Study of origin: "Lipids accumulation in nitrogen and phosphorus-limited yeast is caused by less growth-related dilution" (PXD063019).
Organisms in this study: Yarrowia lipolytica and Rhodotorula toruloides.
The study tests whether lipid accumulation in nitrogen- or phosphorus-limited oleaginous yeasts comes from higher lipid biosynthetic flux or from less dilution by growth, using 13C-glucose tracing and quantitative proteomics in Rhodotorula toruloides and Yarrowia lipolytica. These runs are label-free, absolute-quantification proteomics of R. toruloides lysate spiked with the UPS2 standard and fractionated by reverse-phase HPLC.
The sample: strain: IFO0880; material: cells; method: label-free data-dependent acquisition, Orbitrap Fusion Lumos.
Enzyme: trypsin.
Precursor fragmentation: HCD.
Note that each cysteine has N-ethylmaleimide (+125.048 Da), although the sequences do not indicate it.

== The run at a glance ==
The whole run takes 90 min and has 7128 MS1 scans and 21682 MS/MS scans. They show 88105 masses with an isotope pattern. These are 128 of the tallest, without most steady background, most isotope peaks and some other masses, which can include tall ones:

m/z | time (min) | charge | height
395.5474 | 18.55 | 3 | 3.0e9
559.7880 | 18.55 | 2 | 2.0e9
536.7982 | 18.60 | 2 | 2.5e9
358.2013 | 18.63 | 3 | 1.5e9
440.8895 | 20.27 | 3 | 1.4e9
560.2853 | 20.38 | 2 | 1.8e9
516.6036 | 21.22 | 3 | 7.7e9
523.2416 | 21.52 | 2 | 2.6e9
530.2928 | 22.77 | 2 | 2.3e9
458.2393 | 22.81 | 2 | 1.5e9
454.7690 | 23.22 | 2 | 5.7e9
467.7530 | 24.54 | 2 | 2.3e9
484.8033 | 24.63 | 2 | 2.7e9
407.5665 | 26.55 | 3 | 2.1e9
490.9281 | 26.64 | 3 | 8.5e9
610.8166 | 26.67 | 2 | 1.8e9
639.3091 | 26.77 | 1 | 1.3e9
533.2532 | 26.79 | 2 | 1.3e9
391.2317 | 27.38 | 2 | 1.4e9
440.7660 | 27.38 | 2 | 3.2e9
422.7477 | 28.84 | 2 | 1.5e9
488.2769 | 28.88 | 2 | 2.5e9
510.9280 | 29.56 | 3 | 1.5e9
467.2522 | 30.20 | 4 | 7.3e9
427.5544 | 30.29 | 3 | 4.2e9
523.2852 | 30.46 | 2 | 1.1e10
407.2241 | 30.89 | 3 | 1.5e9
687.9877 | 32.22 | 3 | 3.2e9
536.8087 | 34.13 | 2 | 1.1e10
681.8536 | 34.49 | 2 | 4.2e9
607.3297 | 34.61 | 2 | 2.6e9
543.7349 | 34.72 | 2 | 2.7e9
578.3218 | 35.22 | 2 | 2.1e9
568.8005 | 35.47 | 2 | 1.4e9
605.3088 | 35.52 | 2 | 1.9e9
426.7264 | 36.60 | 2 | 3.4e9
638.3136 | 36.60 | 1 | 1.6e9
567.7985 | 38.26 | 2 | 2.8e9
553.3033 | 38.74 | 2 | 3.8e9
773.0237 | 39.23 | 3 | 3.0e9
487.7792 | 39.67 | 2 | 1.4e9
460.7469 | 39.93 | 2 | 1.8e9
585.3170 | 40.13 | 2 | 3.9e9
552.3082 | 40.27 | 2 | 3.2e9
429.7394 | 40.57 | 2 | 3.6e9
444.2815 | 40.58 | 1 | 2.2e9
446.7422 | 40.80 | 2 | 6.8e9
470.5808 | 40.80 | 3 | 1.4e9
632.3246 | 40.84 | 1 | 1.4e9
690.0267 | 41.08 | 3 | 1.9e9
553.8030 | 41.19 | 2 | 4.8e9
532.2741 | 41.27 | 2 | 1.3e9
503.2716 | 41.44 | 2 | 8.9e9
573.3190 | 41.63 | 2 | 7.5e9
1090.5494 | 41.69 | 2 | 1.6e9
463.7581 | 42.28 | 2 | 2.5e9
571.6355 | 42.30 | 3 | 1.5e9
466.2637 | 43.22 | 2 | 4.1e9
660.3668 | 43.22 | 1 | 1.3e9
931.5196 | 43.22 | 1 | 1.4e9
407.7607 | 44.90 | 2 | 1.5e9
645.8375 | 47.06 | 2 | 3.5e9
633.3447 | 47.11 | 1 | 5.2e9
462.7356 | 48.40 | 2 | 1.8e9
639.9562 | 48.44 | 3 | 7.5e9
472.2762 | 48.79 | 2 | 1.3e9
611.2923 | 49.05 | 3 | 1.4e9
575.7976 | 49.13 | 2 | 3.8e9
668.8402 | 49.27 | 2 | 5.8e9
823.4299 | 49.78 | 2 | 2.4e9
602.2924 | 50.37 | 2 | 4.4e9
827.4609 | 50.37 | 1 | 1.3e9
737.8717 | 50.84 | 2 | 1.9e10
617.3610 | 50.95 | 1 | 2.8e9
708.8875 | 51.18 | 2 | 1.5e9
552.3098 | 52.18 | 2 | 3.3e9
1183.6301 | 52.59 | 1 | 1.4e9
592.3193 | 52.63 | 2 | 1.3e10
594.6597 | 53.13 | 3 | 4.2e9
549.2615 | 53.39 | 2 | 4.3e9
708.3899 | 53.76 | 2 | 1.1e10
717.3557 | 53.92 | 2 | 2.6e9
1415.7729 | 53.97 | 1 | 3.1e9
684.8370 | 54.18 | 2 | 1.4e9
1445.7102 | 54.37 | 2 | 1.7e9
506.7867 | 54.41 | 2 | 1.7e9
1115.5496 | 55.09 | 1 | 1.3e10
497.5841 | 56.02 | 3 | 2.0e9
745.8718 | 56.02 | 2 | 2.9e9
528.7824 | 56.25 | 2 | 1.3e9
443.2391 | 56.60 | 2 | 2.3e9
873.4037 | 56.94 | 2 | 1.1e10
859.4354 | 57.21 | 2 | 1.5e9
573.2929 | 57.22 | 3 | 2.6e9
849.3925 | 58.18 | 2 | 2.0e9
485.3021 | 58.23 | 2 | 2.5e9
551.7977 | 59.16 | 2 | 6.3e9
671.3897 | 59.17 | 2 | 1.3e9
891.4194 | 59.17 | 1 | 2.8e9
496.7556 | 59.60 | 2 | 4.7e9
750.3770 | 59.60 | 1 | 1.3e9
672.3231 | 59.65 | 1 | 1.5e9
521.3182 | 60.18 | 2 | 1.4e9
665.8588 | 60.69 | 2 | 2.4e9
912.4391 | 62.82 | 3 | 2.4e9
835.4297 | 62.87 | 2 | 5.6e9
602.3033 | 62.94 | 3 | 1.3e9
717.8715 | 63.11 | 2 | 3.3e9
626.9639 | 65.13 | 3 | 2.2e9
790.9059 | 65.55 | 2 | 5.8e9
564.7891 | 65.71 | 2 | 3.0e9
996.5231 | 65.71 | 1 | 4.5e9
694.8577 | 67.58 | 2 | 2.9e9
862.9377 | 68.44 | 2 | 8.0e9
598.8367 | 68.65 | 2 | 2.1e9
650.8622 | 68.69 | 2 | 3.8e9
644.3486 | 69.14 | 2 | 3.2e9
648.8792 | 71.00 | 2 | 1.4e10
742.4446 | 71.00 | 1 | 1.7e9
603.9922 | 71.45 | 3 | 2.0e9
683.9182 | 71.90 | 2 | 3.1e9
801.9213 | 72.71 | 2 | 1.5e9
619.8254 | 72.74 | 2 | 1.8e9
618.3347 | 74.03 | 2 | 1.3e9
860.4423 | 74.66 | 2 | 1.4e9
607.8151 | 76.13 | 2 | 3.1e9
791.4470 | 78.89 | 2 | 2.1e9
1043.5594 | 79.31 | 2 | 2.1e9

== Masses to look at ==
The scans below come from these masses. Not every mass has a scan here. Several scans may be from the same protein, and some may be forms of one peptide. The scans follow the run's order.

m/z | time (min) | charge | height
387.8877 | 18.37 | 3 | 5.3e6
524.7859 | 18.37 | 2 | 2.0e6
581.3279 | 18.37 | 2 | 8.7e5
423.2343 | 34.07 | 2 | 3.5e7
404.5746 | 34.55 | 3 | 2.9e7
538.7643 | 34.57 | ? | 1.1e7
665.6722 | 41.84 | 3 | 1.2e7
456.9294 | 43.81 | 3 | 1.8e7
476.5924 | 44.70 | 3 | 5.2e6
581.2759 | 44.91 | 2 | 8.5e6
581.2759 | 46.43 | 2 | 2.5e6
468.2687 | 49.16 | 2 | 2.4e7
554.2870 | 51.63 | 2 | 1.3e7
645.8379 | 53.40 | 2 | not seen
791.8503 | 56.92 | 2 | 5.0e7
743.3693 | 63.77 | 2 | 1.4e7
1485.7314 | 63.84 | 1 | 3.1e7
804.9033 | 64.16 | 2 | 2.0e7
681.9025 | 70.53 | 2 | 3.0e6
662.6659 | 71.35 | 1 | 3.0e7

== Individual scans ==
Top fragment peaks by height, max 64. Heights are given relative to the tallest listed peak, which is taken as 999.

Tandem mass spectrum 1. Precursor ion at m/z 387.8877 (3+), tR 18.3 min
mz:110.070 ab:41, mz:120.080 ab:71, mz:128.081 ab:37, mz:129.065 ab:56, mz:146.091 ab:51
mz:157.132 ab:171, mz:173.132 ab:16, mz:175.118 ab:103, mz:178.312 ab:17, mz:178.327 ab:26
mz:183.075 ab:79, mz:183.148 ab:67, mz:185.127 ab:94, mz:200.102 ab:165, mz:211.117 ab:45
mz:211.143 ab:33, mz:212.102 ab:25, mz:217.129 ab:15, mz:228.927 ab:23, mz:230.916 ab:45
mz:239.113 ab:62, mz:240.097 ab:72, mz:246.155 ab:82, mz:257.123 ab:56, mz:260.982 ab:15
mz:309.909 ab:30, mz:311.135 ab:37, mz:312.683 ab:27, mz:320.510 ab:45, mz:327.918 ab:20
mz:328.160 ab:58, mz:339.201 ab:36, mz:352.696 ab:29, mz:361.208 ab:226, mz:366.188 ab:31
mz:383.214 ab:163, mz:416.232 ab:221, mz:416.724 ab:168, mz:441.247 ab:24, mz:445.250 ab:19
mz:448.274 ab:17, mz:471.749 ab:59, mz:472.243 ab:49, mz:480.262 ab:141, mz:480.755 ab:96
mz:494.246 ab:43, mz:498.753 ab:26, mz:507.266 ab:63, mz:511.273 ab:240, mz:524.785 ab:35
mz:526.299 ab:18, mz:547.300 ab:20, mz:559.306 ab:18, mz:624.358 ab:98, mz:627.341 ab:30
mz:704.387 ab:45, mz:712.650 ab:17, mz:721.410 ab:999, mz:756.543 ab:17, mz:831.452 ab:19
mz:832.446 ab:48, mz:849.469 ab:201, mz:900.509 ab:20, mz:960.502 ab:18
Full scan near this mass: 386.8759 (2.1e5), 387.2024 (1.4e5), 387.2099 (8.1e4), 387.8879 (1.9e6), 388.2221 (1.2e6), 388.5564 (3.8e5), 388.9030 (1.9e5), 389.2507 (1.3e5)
Explained peaks: 175.118 is y1, 246.155 is y2, 383.214 is y3, 511.273 is y4, 624.358 is y5, 312.683 is y5^2+, 721.410 is y6, 361.208 is y6^2+, 849.469 is y7, 524.785 is y9^2+, 185.127 is b2, 441.247 is b4, 366.188 is y3-NH3, 494.246 is y4-NH3, 704.387 is y6-NH3, 352.696 is y6-NH3^2+, 832.446 is y7-NH3, 416.724 is y7-NH3^2+, 960.502 is y8-NH3, 480.755 is y8-NH3^2+, 157.132 is a2, 183.148 is internal PL-CO, 200.102 is internal AQ, 211.143 is internal PL, 257.123 is internal QQ, 328.160 is internal AQQ, 339.201 is internal QPL, 547.300 is internal PLQHA, 110.070 is imm(H)
Peptide candidates:
#1 IAQQPLQHAR, 99%
From: Proteophosphoglycan ppg4 (FGENESH: predicted gene_4.97, A0A0K3CD37)

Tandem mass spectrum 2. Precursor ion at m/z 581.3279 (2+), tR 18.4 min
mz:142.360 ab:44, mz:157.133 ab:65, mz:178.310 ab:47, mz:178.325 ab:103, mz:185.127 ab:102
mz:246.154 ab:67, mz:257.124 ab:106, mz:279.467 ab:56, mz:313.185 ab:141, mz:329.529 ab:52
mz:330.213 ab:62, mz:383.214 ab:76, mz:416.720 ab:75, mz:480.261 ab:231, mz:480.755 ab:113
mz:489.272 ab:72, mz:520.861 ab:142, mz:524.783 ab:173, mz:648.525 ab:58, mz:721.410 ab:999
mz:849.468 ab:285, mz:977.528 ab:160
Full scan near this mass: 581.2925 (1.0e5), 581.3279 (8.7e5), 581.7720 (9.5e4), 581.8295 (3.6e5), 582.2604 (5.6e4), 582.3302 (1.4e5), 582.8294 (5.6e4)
The same neutral mass as scan 1, in a different charge state and at about the same time. Shared peaks include scan 1's b2, y2, y3, y6, y7 and y9^2+.
Explained peaks: 246.154 is y2, 383.214 is y3, 721.410 is y6, 849.468 is y7, 977.528 is y8, 489.272 is y8^2+, 524.783 is y9^2+, 185.127 is b2, 313.185 is b3, 416.720 is y7-NH3^2+, 480.755 is y8-NH3^2+, 157.133 is a2, 257.124 is internal QQ
Peptide candidates:
#1 IAQQPLQHAR, 99%
From: Proteophosphoglycan ppg4 (FGENESH: predicted gene_4.97, A0A0K3CD37)

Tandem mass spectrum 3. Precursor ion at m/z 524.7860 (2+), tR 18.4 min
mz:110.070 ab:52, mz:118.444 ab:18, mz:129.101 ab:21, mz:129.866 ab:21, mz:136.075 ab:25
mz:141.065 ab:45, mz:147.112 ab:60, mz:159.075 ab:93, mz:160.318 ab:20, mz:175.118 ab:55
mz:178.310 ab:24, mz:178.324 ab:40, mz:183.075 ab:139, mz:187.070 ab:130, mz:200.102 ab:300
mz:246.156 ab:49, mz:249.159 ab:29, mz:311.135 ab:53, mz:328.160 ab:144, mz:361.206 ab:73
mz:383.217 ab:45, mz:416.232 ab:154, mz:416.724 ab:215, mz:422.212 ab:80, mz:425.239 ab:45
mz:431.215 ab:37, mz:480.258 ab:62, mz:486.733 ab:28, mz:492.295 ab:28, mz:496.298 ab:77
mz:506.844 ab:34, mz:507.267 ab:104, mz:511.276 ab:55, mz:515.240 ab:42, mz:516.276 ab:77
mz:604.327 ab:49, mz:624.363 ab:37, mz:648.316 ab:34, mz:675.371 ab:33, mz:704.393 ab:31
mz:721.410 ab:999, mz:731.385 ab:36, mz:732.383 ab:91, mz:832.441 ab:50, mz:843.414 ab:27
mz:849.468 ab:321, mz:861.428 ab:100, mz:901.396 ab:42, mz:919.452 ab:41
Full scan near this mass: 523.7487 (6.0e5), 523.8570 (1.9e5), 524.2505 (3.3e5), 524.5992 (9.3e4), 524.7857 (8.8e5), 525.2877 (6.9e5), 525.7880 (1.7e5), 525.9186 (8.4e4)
Against scan 2, the neutral mass is about 113.08 Da lighter. The two peak together, so the shorter may have broken off the longer in the ion source. Recurring here: that scan's y2, y3, y6 and y7. Shifted by that mass: that scan's b3 to 200.102 (b2 here).
Explained peaks: 175.118 is y1, 246.156 is y2, 383.217 is y3, 511.276 is y4, 624.363 is y5, 721.410 is y6, 361.206 is y6^2+, 849.468 is y7, 425.239 is y7^2+, 200.102 is b2, 328.160 is b3, 704.393 is y6-NH3, 832.441 is y7-NH3, 416.724 is y7-NH3^2+, 183.075 is b2-NH3, 311.135 is b3-NH3, 516.276 is precursor-NH3^2+, 110.070 is imm(H)
Peptide candidates:
#1 AQQPLQHAR, 99%
From: Proteophosphoglycan ppg4 (FGENESH: predicted gene_4.97, A0A0K3CD37)

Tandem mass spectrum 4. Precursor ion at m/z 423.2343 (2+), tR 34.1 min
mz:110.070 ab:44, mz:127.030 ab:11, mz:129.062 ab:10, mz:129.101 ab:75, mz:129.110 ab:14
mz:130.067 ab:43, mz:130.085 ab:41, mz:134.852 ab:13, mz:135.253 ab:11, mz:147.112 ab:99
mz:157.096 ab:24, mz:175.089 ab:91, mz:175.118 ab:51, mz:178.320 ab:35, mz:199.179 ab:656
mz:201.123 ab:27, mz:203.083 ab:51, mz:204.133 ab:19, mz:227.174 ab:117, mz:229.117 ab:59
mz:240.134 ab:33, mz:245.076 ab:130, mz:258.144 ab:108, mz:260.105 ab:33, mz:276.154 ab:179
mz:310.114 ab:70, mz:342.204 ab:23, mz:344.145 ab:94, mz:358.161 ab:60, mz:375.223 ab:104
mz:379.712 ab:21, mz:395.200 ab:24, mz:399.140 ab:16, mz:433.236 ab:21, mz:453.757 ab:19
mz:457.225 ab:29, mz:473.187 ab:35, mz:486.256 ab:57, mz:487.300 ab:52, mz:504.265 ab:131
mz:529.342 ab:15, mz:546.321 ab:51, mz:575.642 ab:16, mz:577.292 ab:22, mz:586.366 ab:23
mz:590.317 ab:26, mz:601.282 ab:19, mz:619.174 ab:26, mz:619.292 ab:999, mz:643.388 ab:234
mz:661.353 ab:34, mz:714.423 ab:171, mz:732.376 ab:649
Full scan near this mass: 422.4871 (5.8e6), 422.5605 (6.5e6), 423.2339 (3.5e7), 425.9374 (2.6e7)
Explained peaks: 147.112 is y1, 276.154 is y2, 375.223 is y3, 504.265 is y4, 619.292 is y5, 732.376 is y6, 227.174 is b2, 342.204 is b3, 129.101 is y1-H2O, 130.085 is y1-NH3, 258.144 is y2-H2O, 486.256 is y4-H2O, 601.282 is y5-H2O, 199.179 is a2, 201.123 is internal LD-CO, 229.117 is internal LD, 245.076 is internal DE, 344.145 is internal DEV, 358.161 is internal LDE, 457.225 is internal LDEV, 473.187 is internal DEVE
Peptide candidates:
#1 LLDEVEK, 95%
From: Ribonuclease H (FGENESH: predicted gene_1.174, A0A0K3C651)

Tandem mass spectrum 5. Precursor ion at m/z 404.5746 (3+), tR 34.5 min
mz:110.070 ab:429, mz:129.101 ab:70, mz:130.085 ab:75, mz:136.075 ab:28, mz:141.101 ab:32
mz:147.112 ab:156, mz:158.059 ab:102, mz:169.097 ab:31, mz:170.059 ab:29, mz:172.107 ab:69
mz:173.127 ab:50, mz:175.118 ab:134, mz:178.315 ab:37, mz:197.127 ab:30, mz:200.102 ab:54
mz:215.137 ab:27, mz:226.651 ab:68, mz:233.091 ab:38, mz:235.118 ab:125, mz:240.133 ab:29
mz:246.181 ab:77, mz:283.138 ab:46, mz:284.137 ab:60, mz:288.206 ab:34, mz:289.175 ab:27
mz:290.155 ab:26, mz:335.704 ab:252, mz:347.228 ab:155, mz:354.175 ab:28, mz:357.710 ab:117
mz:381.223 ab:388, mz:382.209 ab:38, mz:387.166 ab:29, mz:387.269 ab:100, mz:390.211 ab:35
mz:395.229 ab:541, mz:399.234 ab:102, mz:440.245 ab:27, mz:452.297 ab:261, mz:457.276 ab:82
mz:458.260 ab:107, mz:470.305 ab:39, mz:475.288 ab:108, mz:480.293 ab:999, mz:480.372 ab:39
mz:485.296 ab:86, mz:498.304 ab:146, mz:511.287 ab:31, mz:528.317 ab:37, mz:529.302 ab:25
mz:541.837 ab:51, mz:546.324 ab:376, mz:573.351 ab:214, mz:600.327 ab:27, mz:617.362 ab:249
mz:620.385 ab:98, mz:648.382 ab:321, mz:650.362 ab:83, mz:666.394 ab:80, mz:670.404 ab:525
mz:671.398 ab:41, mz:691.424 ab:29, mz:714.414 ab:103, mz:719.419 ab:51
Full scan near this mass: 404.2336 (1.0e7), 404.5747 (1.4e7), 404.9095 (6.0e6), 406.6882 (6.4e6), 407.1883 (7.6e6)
Explained peaks: 147.112 is y1, 246.181 is y2, 347.228 is y3, 475.288 is y4, 546.324 is y5, 617.362 is y6, 714.414 is y7, 357.710 is y7^2+, 485.296 is y9^2+, 541.837 is y10^2+, 399.234 is b3, 498.304 is b4, 666.394 is b6, 129.101 is y1-H2O, 130.085 is y1-NH3, 457.276 is y4-H2O, 458.260 is y4-NH3, 528.317 is y5-H2O, 529.302 is y5-NH3, 381.223 is b3-H2O, 382.209 is b3-NH3, 480.293 is b4-H2O, 289.175 is b5-H2O^2+, 648.382 is b6-H2O, 719.419 is b7-H2O, 215.137 is a2, 470.305 is a4, 141.101 is internal PA-CO, 169.097 is internal PA, 172.107 is internal AQ-CO, 197.127 is internal VP, 200.102 is internal AQ, 240.133 is internal PAA
Peptide candidates:
#1 EIRVPAAQTVK, 99%
From: FAD dependent oxidoreductase (AAT19DRAFT_10991, A0A2S9ZYL6)

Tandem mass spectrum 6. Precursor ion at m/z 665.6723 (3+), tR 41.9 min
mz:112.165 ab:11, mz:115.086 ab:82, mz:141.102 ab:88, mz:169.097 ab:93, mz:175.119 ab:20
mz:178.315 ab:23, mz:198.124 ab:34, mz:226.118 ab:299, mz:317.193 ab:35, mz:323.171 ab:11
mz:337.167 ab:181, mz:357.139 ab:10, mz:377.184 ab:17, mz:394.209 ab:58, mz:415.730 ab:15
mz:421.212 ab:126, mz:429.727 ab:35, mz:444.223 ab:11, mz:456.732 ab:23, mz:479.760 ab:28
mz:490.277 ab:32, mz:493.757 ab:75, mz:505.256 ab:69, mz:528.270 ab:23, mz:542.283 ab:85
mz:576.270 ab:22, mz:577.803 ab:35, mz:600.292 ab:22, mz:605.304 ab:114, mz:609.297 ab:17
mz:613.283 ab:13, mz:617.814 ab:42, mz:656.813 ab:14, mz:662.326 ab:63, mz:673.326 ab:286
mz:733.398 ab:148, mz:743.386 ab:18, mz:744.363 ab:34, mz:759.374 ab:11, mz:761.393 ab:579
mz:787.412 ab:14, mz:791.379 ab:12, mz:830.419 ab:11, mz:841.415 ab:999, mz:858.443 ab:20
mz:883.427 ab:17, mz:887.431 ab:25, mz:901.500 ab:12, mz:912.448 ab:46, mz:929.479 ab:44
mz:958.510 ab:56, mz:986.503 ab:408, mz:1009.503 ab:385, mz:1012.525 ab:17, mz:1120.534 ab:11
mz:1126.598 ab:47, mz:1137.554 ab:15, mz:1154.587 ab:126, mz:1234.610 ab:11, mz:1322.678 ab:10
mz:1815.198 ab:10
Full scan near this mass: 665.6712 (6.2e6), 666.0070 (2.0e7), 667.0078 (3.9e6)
Explained peaks: 175.119 is y1, 317.193 is y3, 576.270 is y6, 673.326 is y7, 337.167 is y7^2+, 744.363 is y8, 841.415 is y9, 421.212 is y9^2+, 912.448 is y10, 456.732 is y10^2+, 1009.503 is y11, 505.256 is y11^2+, 1137.554 is y12, 1234.610 is y13, 617.814 is y13^2+, 490.277 is b4, 605.304 is b5, 662.326 is b6, 761.393 is b7, 858.443 is b8, 429.727 is b8^2+, 986.503 is b9, 493.757 is b9^2+, 542.283 is b10^2+, 1154.587 is b11, 577.803 is b11^2+, 1322.678 is b13, 1120.534 is y12-NH3, 609.297 is y13-NH3^2+, 743.386 is b7-H2O, 733.398 is a7, 958.510 is a9, 1126.598 is a11, 141.102 is internal PA-CO, 169.097 is internal PA, 198.124 is internal PQ-CO, 226.118 is internal PQ, 323.171 is internal PQP, 357.139 is internal PGSD, 394.209 is internal PQPA
Peptide candidates:
#1 SRFVN[Deamidated]GVPQPAPAPGSDAAR, 99%
From: BY PROTMAP: gi|472582150|gb|EMS19846.1| Phox-like domain-containing protein [Rhodosporidium toruloides NP11] gi|647399748|emb|CDR44739.1| RHTO0S09e08174g1_1 [Rhodosporidium toruloides] (FGENESH: predicted gene_11.6, A0A0K3CJ04)

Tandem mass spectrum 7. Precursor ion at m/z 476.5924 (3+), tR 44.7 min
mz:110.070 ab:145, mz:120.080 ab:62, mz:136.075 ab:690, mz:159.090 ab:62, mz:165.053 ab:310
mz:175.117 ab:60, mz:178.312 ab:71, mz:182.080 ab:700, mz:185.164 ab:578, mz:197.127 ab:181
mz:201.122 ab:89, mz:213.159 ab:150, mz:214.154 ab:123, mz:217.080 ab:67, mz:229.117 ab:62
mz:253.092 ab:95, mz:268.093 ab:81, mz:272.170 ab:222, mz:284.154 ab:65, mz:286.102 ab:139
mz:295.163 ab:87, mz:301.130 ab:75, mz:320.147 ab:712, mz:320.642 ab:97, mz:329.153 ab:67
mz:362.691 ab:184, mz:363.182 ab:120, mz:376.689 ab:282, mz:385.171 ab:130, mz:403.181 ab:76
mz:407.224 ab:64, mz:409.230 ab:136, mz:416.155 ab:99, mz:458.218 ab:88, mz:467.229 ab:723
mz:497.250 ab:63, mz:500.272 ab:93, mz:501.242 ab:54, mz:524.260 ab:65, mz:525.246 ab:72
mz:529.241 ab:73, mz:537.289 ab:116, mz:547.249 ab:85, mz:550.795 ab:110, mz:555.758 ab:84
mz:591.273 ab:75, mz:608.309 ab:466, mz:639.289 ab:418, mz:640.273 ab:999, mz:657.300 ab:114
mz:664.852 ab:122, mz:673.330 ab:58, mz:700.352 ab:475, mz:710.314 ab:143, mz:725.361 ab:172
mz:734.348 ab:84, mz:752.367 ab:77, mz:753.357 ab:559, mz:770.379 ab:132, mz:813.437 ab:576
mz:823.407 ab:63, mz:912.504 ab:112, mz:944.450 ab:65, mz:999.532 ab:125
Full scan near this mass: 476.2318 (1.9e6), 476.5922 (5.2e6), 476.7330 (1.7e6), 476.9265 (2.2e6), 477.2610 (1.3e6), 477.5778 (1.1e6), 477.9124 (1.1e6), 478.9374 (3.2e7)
Explained peaks: 175.117 is y1, 272.170 is y2, 409.230 is y3, 537.289 is y4, 700.352 is y5, 813.437 is y6, 407.224 is y6^2+, 912.504 is y7, 999.532 is y8, 500.272 is y8^2+, 550.795 is y9^2+, 608.309 is y10^2+, 664.852 is y11^2+, 213.159 is b2, 185.164 is a2, 403.181 is internal DTSV, 110.070 is imm(H), 136.075 is imm(Y)
Peptide candidates:
#1 VIDTSVIYQHPR, 65%
#2 VIDTSVLYQHPR, 35%
Leucine and isoleucine cannot be told apart here.
From: Ribonuclease H (FGENESH: predicted gene_1.174, A0A0K3C651)

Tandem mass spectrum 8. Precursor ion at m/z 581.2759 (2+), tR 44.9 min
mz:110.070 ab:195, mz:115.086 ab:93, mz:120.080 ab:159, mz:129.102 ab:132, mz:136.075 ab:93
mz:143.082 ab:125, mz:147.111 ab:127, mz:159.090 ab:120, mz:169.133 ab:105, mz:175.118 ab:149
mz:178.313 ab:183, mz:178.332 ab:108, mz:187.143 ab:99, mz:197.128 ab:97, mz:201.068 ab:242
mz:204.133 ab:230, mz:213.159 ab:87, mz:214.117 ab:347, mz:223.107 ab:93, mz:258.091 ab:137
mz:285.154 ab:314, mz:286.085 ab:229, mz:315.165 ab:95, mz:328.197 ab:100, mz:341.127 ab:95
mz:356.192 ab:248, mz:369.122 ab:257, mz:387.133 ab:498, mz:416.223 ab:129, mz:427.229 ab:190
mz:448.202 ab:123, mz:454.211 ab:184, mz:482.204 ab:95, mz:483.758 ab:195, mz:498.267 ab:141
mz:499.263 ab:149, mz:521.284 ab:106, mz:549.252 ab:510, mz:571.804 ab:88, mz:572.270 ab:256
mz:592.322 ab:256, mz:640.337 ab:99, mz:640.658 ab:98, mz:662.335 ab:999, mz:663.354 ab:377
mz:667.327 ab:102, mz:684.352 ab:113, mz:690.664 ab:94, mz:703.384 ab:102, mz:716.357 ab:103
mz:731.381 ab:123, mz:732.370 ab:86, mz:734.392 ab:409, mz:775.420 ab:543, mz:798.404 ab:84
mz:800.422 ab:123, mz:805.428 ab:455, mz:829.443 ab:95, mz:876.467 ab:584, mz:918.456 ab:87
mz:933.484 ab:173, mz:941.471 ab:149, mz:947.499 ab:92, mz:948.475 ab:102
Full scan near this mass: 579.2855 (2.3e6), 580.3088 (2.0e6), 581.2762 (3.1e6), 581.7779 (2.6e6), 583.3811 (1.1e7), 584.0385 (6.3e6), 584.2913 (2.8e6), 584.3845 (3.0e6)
Explained peaks: 147.111 is y1, 204.133 is y2, 448.202 is y4, 549.252 is y5, 662.335 is y6, 775.420 is y7, 876.467 is y8, 933.484 is y9, 286.085 is b2, 387.133 is b3, 129.102 is y1-H2O, 315.165 is y3-H2O, 369.122 is b3-H2O, 482.204 is b4-H2O, 201.068 is a1, 258.091 is a2, 572.270 is precursor-H2O^2+
Peptide candidates:
#1 CGTILTDEGK, 99%
From: eRF1/Pelota-like N-terminal domain-containing protein (AAT19DRAFT_14707, A0A2T0A8L8)

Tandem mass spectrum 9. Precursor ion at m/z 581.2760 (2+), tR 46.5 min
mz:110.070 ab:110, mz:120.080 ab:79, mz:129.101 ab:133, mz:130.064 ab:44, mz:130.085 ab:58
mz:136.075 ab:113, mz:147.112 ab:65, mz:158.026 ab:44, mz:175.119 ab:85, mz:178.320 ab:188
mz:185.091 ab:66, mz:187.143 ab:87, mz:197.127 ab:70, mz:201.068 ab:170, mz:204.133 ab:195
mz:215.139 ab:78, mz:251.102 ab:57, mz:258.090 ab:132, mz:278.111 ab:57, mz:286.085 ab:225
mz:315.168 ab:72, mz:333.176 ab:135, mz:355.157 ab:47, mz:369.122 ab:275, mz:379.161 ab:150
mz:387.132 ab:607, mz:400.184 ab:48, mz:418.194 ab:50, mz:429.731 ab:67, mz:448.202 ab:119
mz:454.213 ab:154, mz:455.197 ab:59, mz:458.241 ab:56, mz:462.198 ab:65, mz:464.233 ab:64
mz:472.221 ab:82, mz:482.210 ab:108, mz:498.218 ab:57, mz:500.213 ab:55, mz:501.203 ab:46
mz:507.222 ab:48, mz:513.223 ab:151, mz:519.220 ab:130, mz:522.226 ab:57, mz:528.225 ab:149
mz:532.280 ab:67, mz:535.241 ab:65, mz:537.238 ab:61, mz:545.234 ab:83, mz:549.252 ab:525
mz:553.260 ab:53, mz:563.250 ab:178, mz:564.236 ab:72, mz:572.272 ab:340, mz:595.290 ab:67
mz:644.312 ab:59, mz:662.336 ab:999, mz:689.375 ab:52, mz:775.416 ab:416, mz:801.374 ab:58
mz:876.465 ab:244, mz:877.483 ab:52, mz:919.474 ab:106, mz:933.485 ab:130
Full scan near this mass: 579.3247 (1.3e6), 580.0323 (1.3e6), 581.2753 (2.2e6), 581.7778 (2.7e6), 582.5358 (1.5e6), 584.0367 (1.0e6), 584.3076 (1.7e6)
The same precursor as scan 8, but 2 min later. The peaks in common include that scan's y1, y2, y4, y5, y6, y7, y8 and y9.
Explained peaks: 147.112 is y1, 204.133 is y2, 333.176 is y3, 448.202 is y4, 549.252 is y5, 662.336 is y6, 775.416 is y7, 876.465 is y8, 933.485 is y9, 286.085 is b2, 387.132 is b3, 500.213 is b4, 129.101 is y1-H2O, 130.085 is y1-NH3, 315.168 is y3-H2O, 429.731 is y8-H2O^2+, 458.241 is y9-H2O^2+, 369.122 is b3-H2O, 482.210 is b4-H2O, 595.290 is b5-H2O, 201.068 is a1, 258.090 is a2, 472.221 is a4, 572.272 is precursor-H2O^2+, 187.143 is internal TI-CO, 197.127 is internal TI-H2O, 215.139 is internal TI
Peptide candidates:
#1 CGTILTDEGK, 99%
From: eRF1/Pelota-like N-terminal domain-containing protein (AAT19DRAFT_14707, A0A2T0A8L8)

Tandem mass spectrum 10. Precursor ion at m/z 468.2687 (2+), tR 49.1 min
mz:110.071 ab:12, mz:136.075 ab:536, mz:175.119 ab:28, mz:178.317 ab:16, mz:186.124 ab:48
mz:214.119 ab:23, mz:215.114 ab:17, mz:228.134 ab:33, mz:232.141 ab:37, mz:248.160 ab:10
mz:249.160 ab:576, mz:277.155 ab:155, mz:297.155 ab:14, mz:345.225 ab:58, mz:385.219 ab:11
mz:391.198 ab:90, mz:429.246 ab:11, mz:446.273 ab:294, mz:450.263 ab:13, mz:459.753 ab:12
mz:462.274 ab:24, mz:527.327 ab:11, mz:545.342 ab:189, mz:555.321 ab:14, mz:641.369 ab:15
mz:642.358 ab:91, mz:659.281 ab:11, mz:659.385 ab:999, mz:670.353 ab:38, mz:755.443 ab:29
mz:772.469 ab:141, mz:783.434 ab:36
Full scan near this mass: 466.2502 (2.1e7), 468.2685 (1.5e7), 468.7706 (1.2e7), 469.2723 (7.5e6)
Explained peaks: 175.119 is y1, 232.141 is y2, 345.225 is y3, 446.273 is y4, 545.342 is y5, 659.385 is y6, 772.469 is y7, 277.155 is b2, 391.198 is b3, 215.114 is y2-NH3, 429.246 is y4-NH3, 527.327 is y5-H2O, 641.369 is y6-H2O, 642.358 is y6-NH3, 755.443 is y7-NH3, 249.160 is a2, 459.753 is precursor-NH3^2+, 186.124 is internal NV-CO, 214.119 is internal NV, 228.134 is internal LN, 136.075 is imm(Y)
Peptide candidates:
#1 YLNVTLGR, 99%
From: CTP synthase (RHTO0S_04e04390g, A0A061AP86)

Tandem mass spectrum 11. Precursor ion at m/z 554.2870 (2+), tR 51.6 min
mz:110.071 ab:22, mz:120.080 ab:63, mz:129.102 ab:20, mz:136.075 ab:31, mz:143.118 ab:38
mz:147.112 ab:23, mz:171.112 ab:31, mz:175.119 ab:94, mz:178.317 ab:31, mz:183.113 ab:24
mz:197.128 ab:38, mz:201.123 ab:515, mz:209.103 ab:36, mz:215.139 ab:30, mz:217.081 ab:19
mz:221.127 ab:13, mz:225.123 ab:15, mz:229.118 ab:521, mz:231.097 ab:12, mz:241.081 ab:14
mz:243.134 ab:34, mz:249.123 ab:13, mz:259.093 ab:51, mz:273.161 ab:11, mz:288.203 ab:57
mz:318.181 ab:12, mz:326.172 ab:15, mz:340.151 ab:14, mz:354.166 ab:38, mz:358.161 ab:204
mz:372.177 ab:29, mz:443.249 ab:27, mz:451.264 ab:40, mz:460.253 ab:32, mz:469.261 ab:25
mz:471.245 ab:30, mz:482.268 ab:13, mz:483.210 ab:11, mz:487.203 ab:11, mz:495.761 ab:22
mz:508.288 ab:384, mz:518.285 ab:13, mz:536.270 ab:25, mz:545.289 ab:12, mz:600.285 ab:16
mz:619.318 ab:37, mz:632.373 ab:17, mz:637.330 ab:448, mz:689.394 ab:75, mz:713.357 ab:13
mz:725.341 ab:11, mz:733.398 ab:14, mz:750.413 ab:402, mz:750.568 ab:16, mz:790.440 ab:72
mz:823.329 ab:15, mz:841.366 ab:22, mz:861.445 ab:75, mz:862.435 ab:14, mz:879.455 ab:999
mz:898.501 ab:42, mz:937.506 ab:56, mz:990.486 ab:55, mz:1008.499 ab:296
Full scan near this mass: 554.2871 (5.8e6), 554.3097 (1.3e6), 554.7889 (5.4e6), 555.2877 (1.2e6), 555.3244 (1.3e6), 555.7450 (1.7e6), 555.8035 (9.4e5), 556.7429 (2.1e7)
Explained peaks: 175.119 is y1, 288.203 is y2, 451.264 is y3, 508.288 is y4, 637.330 is y5, 750.413 is y6, 879.455 is y7, 1008.499 is y8, 229.118 is b2, 358.161 is b3, 471.245 is b4, 600.285 is b5, 619.318 is y5-H2O, 861.445 is y7-H2O, 862.435 is y7-NH3, 990.486 is y8-H2O, 340.151 is b3-H2O, 201.123 is a2, 443.249 is a4, 215.139 is internal EL-CO, 225.123 is internal EL-H2O, 231.097 is internal EE-CO, 241.081 is internal EE-H2O, 243.134 is internal EL, 259.093 is internal EE, 354.166 is internal EEL-H2O, 372.177 is internal EEL, 136.075 is imm(Y)
Peptide candidates:
#1 VEELEGYLR, 99%
From: BY PROTMAP: gi|472582150|gb|EMS19846.1| Phox-like domain-containing protein [Rhodosporidium toruloides NP11] gi|647399748|emb|CDR44739.1| RHTO0S09e08174g1_1 [Rhodosporidium toruloides] (FGENESH: predicted gene_11.6, A0A0K3CJ04)
Further peaks fit a co-eluting peptide: VAFTGSTLVGR, charge 2, m/z 554.31; its peaks: 171.112 is b2, 318.181 is b3, 632.373 is y6, 689.394 is y7, 790.440 is y8, 937.506 is y9

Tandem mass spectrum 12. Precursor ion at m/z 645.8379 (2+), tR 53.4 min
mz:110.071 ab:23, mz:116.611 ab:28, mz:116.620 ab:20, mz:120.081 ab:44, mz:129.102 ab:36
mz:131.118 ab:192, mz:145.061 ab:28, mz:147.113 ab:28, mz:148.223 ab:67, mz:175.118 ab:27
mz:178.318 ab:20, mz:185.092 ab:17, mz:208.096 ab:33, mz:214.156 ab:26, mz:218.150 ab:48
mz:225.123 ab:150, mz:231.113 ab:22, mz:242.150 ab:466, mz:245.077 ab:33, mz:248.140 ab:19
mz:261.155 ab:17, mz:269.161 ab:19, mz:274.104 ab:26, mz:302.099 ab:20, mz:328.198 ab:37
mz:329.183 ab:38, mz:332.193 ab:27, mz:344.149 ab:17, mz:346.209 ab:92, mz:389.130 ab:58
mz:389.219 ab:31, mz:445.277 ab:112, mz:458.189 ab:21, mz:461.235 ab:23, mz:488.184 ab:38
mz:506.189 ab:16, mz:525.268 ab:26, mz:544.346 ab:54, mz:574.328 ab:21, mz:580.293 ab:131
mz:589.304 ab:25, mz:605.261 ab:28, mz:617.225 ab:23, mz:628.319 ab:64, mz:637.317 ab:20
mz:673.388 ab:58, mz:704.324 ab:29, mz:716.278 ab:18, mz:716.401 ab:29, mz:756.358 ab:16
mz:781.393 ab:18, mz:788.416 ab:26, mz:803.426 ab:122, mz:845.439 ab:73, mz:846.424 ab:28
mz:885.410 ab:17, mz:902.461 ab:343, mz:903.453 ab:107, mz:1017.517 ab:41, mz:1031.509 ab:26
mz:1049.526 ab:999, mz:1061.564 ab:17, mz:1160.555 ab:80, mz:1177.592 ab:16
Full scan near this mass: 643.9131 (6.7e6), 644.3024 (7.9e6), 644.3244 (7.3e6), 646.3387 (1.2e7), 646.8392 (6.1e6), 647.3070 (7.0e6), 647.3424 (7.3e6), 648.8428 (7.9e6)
Explained peaks: 147.113 is y1, 218.150 is y2, 346.209 is y3, 445.277 is y4, 544.346 is y5, 673.388 is y6, 788.416 is y7, 845.439 is y8, 902.461 is y9, 1049.526 is y10, 525.268 is y10^2+, 1177.592 is y11, 242.150 is b2, 389.219 is b3, 129.102 is y1-H2O, 328.198 is y3-H2O, 329.183 is y3-NH3, 1031.509 is y10-H2O, 1160.555 is y11-NH3, 580.293 is y11-H2O^2+, 225.123 is b2-NH3, 214.156 is a2, 245.077 is internal DE, 302.099 is internal GDE, 120.081 is imm(F)
Peptide candidates:
#1 IQFGGDEVVQAK, 99%
From: malate dehydrogenase (AAT19DRAFT_10614, A0A2S9ZZA5)

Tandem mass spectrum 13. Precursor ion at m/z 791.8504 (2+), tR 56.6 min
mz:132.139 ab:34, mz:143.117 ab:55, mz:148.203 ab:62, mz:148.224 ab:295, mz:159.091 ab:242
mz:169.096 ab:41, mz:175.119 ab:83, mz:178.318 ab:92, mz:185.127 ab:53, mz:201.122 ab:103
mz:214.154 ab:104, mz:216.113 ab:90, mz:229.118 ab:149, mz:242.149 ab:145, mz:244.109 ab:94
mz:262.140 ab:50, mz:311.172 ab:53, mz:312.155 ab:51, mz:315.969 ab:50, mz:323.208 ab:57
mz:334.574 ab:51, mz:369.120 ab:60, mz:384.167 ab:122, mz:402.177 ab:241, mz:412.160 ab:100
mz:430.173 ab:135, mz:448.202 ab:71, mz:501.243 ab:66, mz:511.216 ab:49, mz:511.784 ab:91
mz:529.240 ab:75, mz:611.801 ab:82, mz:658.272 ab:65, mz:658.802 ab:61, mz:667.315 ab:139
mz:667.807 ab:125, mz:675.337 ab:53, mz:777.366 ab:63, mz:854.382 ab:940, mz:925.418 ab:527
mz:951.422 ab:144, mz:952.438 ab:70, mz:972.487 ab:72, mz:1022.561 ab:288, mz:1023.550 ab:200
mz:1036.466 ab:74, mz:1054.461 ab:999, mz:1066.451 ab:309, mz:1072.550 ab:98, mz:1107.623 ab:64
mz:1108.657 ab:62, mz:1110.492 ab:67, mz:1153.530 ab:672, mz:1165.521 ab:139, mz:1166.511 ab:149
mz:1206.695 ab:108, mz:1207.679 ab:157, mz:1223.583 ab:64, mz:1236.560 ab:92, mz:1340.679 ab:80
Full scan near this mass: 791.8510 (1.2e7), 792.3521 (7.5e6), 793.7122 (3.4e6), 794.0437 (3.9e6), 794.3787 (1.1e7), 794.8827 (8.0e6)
Explained peaks: 175.119 is y1, 854.382 is y6, 925.418 is y7, 1054.461 is y8, 1153.530 is y9, 430.173 is b4, 529.240 is b5, 412.160 is b4-H2O, 402.177 is a4, 501.243 is a5, 169.096 is internal AP, 201.122 is internal VE-CO, 216.113 is internal GW-CO, 229.118 is internal VE, 244.109 is internal GW, 159.091 is imm(W)
Peptide candidates:
#1 ADGWVEAPCQPER, 90%
From: Ribonuclease H (FGENESH: predicted gene_1.174, A0A0K3C651)

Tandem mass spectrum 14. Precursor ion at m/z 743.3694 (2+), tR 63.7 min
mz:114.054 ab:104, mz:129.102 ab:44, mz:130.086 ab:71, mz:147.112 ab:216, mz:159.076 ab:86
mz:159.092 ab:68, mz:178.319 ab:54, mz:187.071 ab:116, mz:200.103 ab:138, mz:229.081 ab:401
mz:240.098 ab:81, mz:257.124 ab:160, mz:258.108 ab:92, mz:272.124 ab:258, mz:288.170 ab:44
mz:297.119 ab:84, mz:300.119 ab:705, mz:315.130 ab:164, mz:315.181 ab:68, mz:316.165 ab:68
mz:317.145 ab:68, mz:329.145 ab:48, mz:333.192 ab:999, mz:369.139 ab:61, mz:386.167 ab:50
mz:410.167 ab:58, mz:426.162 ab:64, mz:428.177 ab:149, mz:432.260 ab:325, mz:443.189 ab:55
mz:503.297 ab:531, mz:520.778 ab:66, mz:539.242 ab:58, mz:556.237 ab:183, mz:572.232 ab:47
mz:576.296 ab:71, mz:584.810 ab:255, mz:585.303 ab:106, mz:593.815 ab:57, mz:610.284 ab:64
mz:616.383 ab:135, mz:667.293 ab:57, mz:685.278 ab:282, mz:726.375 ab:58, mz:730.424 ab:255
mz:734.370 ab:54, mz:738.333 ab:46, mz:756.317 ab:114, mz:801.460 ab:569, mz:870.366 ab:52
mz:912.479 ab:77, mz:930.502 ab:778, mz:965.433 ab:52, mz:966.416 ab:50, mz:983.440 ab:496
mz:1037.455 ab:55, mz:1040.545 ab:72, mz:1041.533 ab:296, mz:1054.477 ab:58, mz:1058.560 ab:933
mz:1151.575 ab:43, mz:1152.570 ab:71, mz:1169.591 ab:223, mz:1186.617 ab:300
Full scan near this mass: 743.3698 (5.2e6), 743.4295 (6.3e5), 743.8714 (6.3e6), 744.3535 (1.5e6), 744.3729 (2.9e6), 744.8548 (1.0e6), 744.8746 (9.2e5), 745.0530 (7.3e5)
Explained peaks: 147.112 is y1, 333.192 is y2, 432.260 is y3, 503.297 is y4, 616.383 is y5, 730.424 is y6, 801.460 is y7, 930.502 is y8, 1058.560 is y9, 1186.617 is y10, 593.815 is y10^2+, 114.054 is b1, 229.081 is b2, 300.119 is b3, 428.177 is b4, 556.237 is b5, 685.278 is b6, 756.317 is b7, 870.366 is b8, 983.440 is b9, 1054.477 is b10, 129.102 is y1-H2O, 130.086 is y1-NH3, 315.181 is y2-H2O, 316.165 is y2-NH3, 1040.545 is y9-H2O, 1041.533 is y9-NH3, 520.778 is y9-H2O^2+, 1169.591 is y10-NH3, 584.810 is y10-H2O^2+, 585.303 is y10-NH3^2+, 410.167 is b4-H2O, 965.433 is b9-H2O, 966.416 is b9-NH3, 1037.455 is b10-NH3, 272.124 is a3, 734.370 is precursor-H2O^2+, 159.076 is internal DA-CO, 187.071 is internal DA, 200.103 is internal AQ, 240.098 is internal QE-H2O, 257.124 is internal QQ, 258.108 is internal QE, 315.130 is internal DAQ, 329.145 is internal QEA, 386.167 is internal QQE, 443.189 is internal DAQQ, 159.092 is imm(W)
Peptide candidates:
#1 [Acetyl]-ADAQQEANIAVWK, 99%
From: eRF1/Pelota-like N-terminal domain-containing protein (AAT19DRAFT_14707, A0A2T0A8L8)

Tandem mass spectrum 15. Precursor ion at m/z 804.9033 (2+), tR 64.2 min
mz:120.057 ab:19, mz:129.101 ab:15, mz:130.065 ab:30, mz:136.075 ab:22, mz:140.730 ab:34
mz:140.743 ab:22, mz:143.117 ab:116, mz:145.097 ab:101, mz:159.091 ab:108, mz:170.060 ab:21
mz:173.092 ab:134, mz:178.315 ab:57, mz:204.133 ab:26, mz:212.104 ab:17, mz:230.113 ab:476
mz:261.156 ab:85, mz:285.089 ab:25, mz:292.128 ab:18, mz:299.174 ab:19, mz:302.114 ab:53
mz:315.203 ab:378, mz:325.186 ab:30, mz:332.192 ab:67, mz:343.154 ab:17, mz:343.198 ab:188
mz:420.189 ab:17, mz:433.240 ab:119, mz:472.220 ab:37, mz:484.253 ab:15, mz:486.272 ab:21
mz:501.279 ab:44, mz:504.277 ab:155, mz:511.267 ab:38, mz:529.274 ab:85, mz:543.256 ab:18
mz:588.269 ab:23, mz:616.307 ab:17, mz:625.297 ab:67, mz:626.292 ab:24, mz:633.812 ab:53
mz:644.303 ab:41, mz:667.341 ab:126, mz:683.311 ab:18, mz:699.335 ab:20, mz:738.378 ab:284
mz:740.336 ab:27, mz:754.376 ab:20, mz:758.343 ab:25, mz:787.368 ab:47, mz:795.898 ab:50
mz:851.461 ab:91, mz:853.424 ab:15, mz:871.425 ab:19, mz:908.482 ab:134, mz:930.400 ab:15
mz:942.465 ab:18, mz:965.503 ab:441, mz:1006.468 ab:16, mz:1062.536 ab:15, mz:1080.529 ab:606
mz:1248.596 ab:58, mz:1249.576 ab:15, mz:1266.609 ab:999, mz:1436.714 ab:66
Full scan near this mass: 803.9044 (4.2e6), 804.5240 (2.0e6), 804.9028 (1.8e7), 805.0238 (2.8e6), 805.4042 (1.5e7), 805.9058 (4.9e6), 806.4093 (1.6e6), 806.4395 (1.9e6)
Explained peaks: 204.133 is y2, 261.156 is y3, 332.192 is y4, 433.240 is y5, 504.277 is y6, 667.341 is y7, 738.378 is y8, 851.461 is y9, 908.482 is y10, 965.503 is y11, 1080.529 is y12, 1266.609 is y13, 633.812 is y13^2+, 1436.714 is y15, 754.376 is y16^2+, 173.092 is b2, 230.113 is b3, 343.198 is b4, 529.274 is b5, 644.303 is b6, 758.343 is b8, 871.425 is b9, 942.465 is b10, 129.101 is y1-H2O, 486.272 is y6-H2O, 1248.596 is y13-H2O, 1249.576 is y13-NH3, 625.297 is y13-NH3^2+, 212.104 is b3-H2O, 325.186 is b4-H2O, 511.267 is b5-H2O, 626.292 is b6-H2O, 683.311 is b7-H2O, 740.336 is b8-H2O, 853.424 is b9-H2O, 145.097 is a2, 315.203 is a4, 501.279 is a5, 616.307 is a6, 795.898 is precursor-H2O^2+, 299.174 is internal GGIA, 302.114 is internal WD, 472.220 is internal GIWD, 136.075 is imm(Y), 159.091 is imm(W)
Peptide candidates:
#1 TAGIWDGGIAYATAGGK, 99%
From: Proteophosphoglycan ppg4 (FGENESH: predicted gene_4.97, A0A0K3CD37)

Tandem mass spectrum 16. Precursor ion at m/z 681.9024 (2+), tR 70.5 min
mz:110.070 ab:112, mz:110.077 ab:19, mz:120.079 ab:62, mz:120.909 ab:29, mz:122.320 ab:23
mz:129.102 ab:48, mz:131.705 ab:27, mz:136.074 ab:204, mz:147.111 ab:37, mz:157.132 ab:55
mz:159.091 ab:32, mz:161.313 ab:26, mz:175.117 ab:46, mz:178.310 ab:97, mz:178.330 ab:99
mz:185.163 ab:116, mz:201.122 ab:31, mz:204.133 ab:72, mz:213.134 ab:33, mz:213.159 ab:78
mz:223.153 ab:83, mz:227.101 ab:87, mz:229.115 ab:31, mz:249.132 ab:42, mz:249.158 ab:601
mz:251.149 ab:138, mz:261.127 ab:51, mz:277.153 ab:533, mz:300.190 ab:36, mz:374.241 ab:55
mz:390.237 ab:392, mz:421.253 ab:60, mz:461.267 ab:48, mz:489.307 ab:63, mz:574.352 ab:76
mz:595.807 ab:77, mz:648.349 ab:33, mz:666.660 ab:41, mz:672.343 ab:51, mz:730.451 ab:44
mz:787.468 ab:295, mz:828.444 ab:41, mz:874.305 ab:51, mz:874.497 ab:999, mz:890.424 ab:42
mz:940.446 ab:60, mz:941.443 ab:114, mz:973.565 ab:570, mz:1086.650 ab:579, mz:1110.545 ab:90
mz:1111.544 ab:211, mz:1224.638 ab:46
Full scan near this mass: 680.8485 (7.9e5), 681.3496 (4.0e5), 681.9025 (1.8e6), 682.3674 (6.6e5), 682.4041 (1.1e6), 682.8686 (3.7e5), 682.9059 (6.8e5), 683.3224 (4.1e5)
Explained peaks: 147.111 is y1, 204.133 is y2, 374.241 is y4, 461.267 is y5, 574.352 is y6, 730.451 is y8, 787.468 is y9, 874.497 is y10, 973.565 is y11, 1086.650 is y12, 277.153 is b2, 390.237 is b3, 489.307 is b4, 129.102 is y1-H2O, 300.190 is y3-NH3, 249.158 is a2, 185.163 is internal LV-CO, 201.122 is internal IS, 213.159 is internal LV, 136.074 is imm(Y)
Peptide candidates:
#1 YILVSGGVISGIGK, 99%
From: CTP synthase (RHTO0S_04e04390g, A0A061AP86)

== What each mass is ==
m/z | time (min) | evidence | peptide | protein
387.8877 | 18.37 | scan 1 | IAQQPLQHAR | Proteophosphoglycan ppg4 (A0A0K3CD37)
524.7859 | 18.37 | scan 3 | AQQPLQHAR | Proteophosphoglycan ppg4 (A0A0K3CD37)
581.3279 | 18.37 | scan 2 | IAQQPLQHAR | Proteophosphoglycan ppg4 (A0A0K3CD37)
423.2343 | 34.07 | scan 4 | LLDEVEK | Ribonuclease H (A0A0K3C651)
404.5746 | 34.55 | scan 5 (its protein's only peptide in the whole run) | EIRVPAAQTVK | FAD dependent oxidoreductase (A0A2S9ZYL6) (rests on one peptide)
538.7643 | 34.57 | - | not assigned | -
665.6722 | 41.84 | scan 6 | SRFVN[Deamidated]GVPQPAPAPGSDAAR | BY PROTMAP: gi|472582150|gb|EMS19846.1| Phox-like domain-containing protein [Rhodosporidium toruloides NP11] gi|647399748|emb|CDR44739.1| RHTO0S09e08174g1_1 [Rhodosporidium toruloides] (A0A0K3CJ04)
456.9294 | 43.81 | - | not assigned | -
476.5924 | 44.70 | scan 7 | VIDTSVIYQHPR (I or L uncertain) | Ribonuclease H (A0A0K3C651)
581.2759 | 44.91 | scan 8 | CGTILTDEGK | eRF1/Pelota-like N-terminal domain-containing protein (A0A2T0A8L8)
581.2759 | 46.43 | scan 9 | CGTILTDEGK | eRF1/Pelota-like N-terminal domain-containing protein (A0A2T0A8L8)
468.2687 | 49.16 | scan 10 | YLNVTLGR | CTP synthase (A0A061AP86)
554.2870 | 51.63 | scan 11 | VEELEGYLR | BY PROTMAP: gi|472582150|gb|EMS19846.1| Phox-like domain-containing protein [Rhodosporidium toruloides NP11] gi|647399748|emb|CDR44739.1| RHTO0S09e08174g1_1 [Rhodosporidium toruloides] (A0A0K3CJ04)
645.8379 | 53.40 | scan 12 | IQFGGDEVVQAK | malate dehydrogenase (A0A2S9ZZA5)
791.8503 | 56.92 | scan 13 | ADGWVEAPCQPER | Ribonuclease H (A0A0K3C651)
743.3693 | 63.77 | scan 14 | [Acetyl]-ADAQQEANIAVWK | eRF1/Pelota-like N-terminal domain-containing protein (A0A2T0A8L8)
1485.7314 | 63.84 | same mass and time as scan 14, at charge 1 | [Acetyl]-ADAQQEANIAVWK | eRF1/Pelota-like N-terminal domain-containing protein (A0A2T0A8L8)
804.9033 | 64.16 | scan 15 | TAGIWDGGIAYATAGGK | Proteophosphoglycan ppg4 (A0A0K3CD37)
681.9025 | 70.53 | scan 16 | YILVSGGVISGIGK | CTP synthase (A0A061AP86)
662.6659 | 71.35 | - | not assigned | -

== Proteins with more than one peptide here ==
- Scans 1, 2, 3 and 15: 3 peptides of Proteophosphoglycan ppg4 (FGENESH: predicted gene_4.97, A0A0K3CD37). These scans cover residues 398-414 and 1178-1187 of its 1394 residues.
- Scans 4, 7 and 13: 3 peptides of Ribonuclease H (FGENESH: predicted gene_1.174, A0A0K3C651). These scans cover residues 286-298, 402-413 and 652-658 of its 669 residues.
- Scans 6 and 11: 2 peptides of BY PROTMAP: gi|472582150|gb|EMS19846.1| Phox-like domain-containing protein [Rhodosporidium toruloides NP11] gi|647399748|emb|CDR44739.1| RHTO0S09e08174g1_1 [Rhodosporidium toruloides] (FGENESH: predicted gene_11.6, A0A0K3CJ04). These scans cover residues 113-132 and 455-463 of its 988 residues.
- Scans 8, 9 and 14: 2 peptides of eRF1/Pelota-like N-terminal domain-containing protein (AAT19DRAFT_14707, A0A2T0A8L8). These scans cover residues 2-14 and 95-104 of its 458 residues.
- Scans 10 and 16: 2 peptides of CTP synthase (RHTO0S_04e04390g, A0A061AP86). These scans cover residues 3-16 and 77-84 of its 600 residues.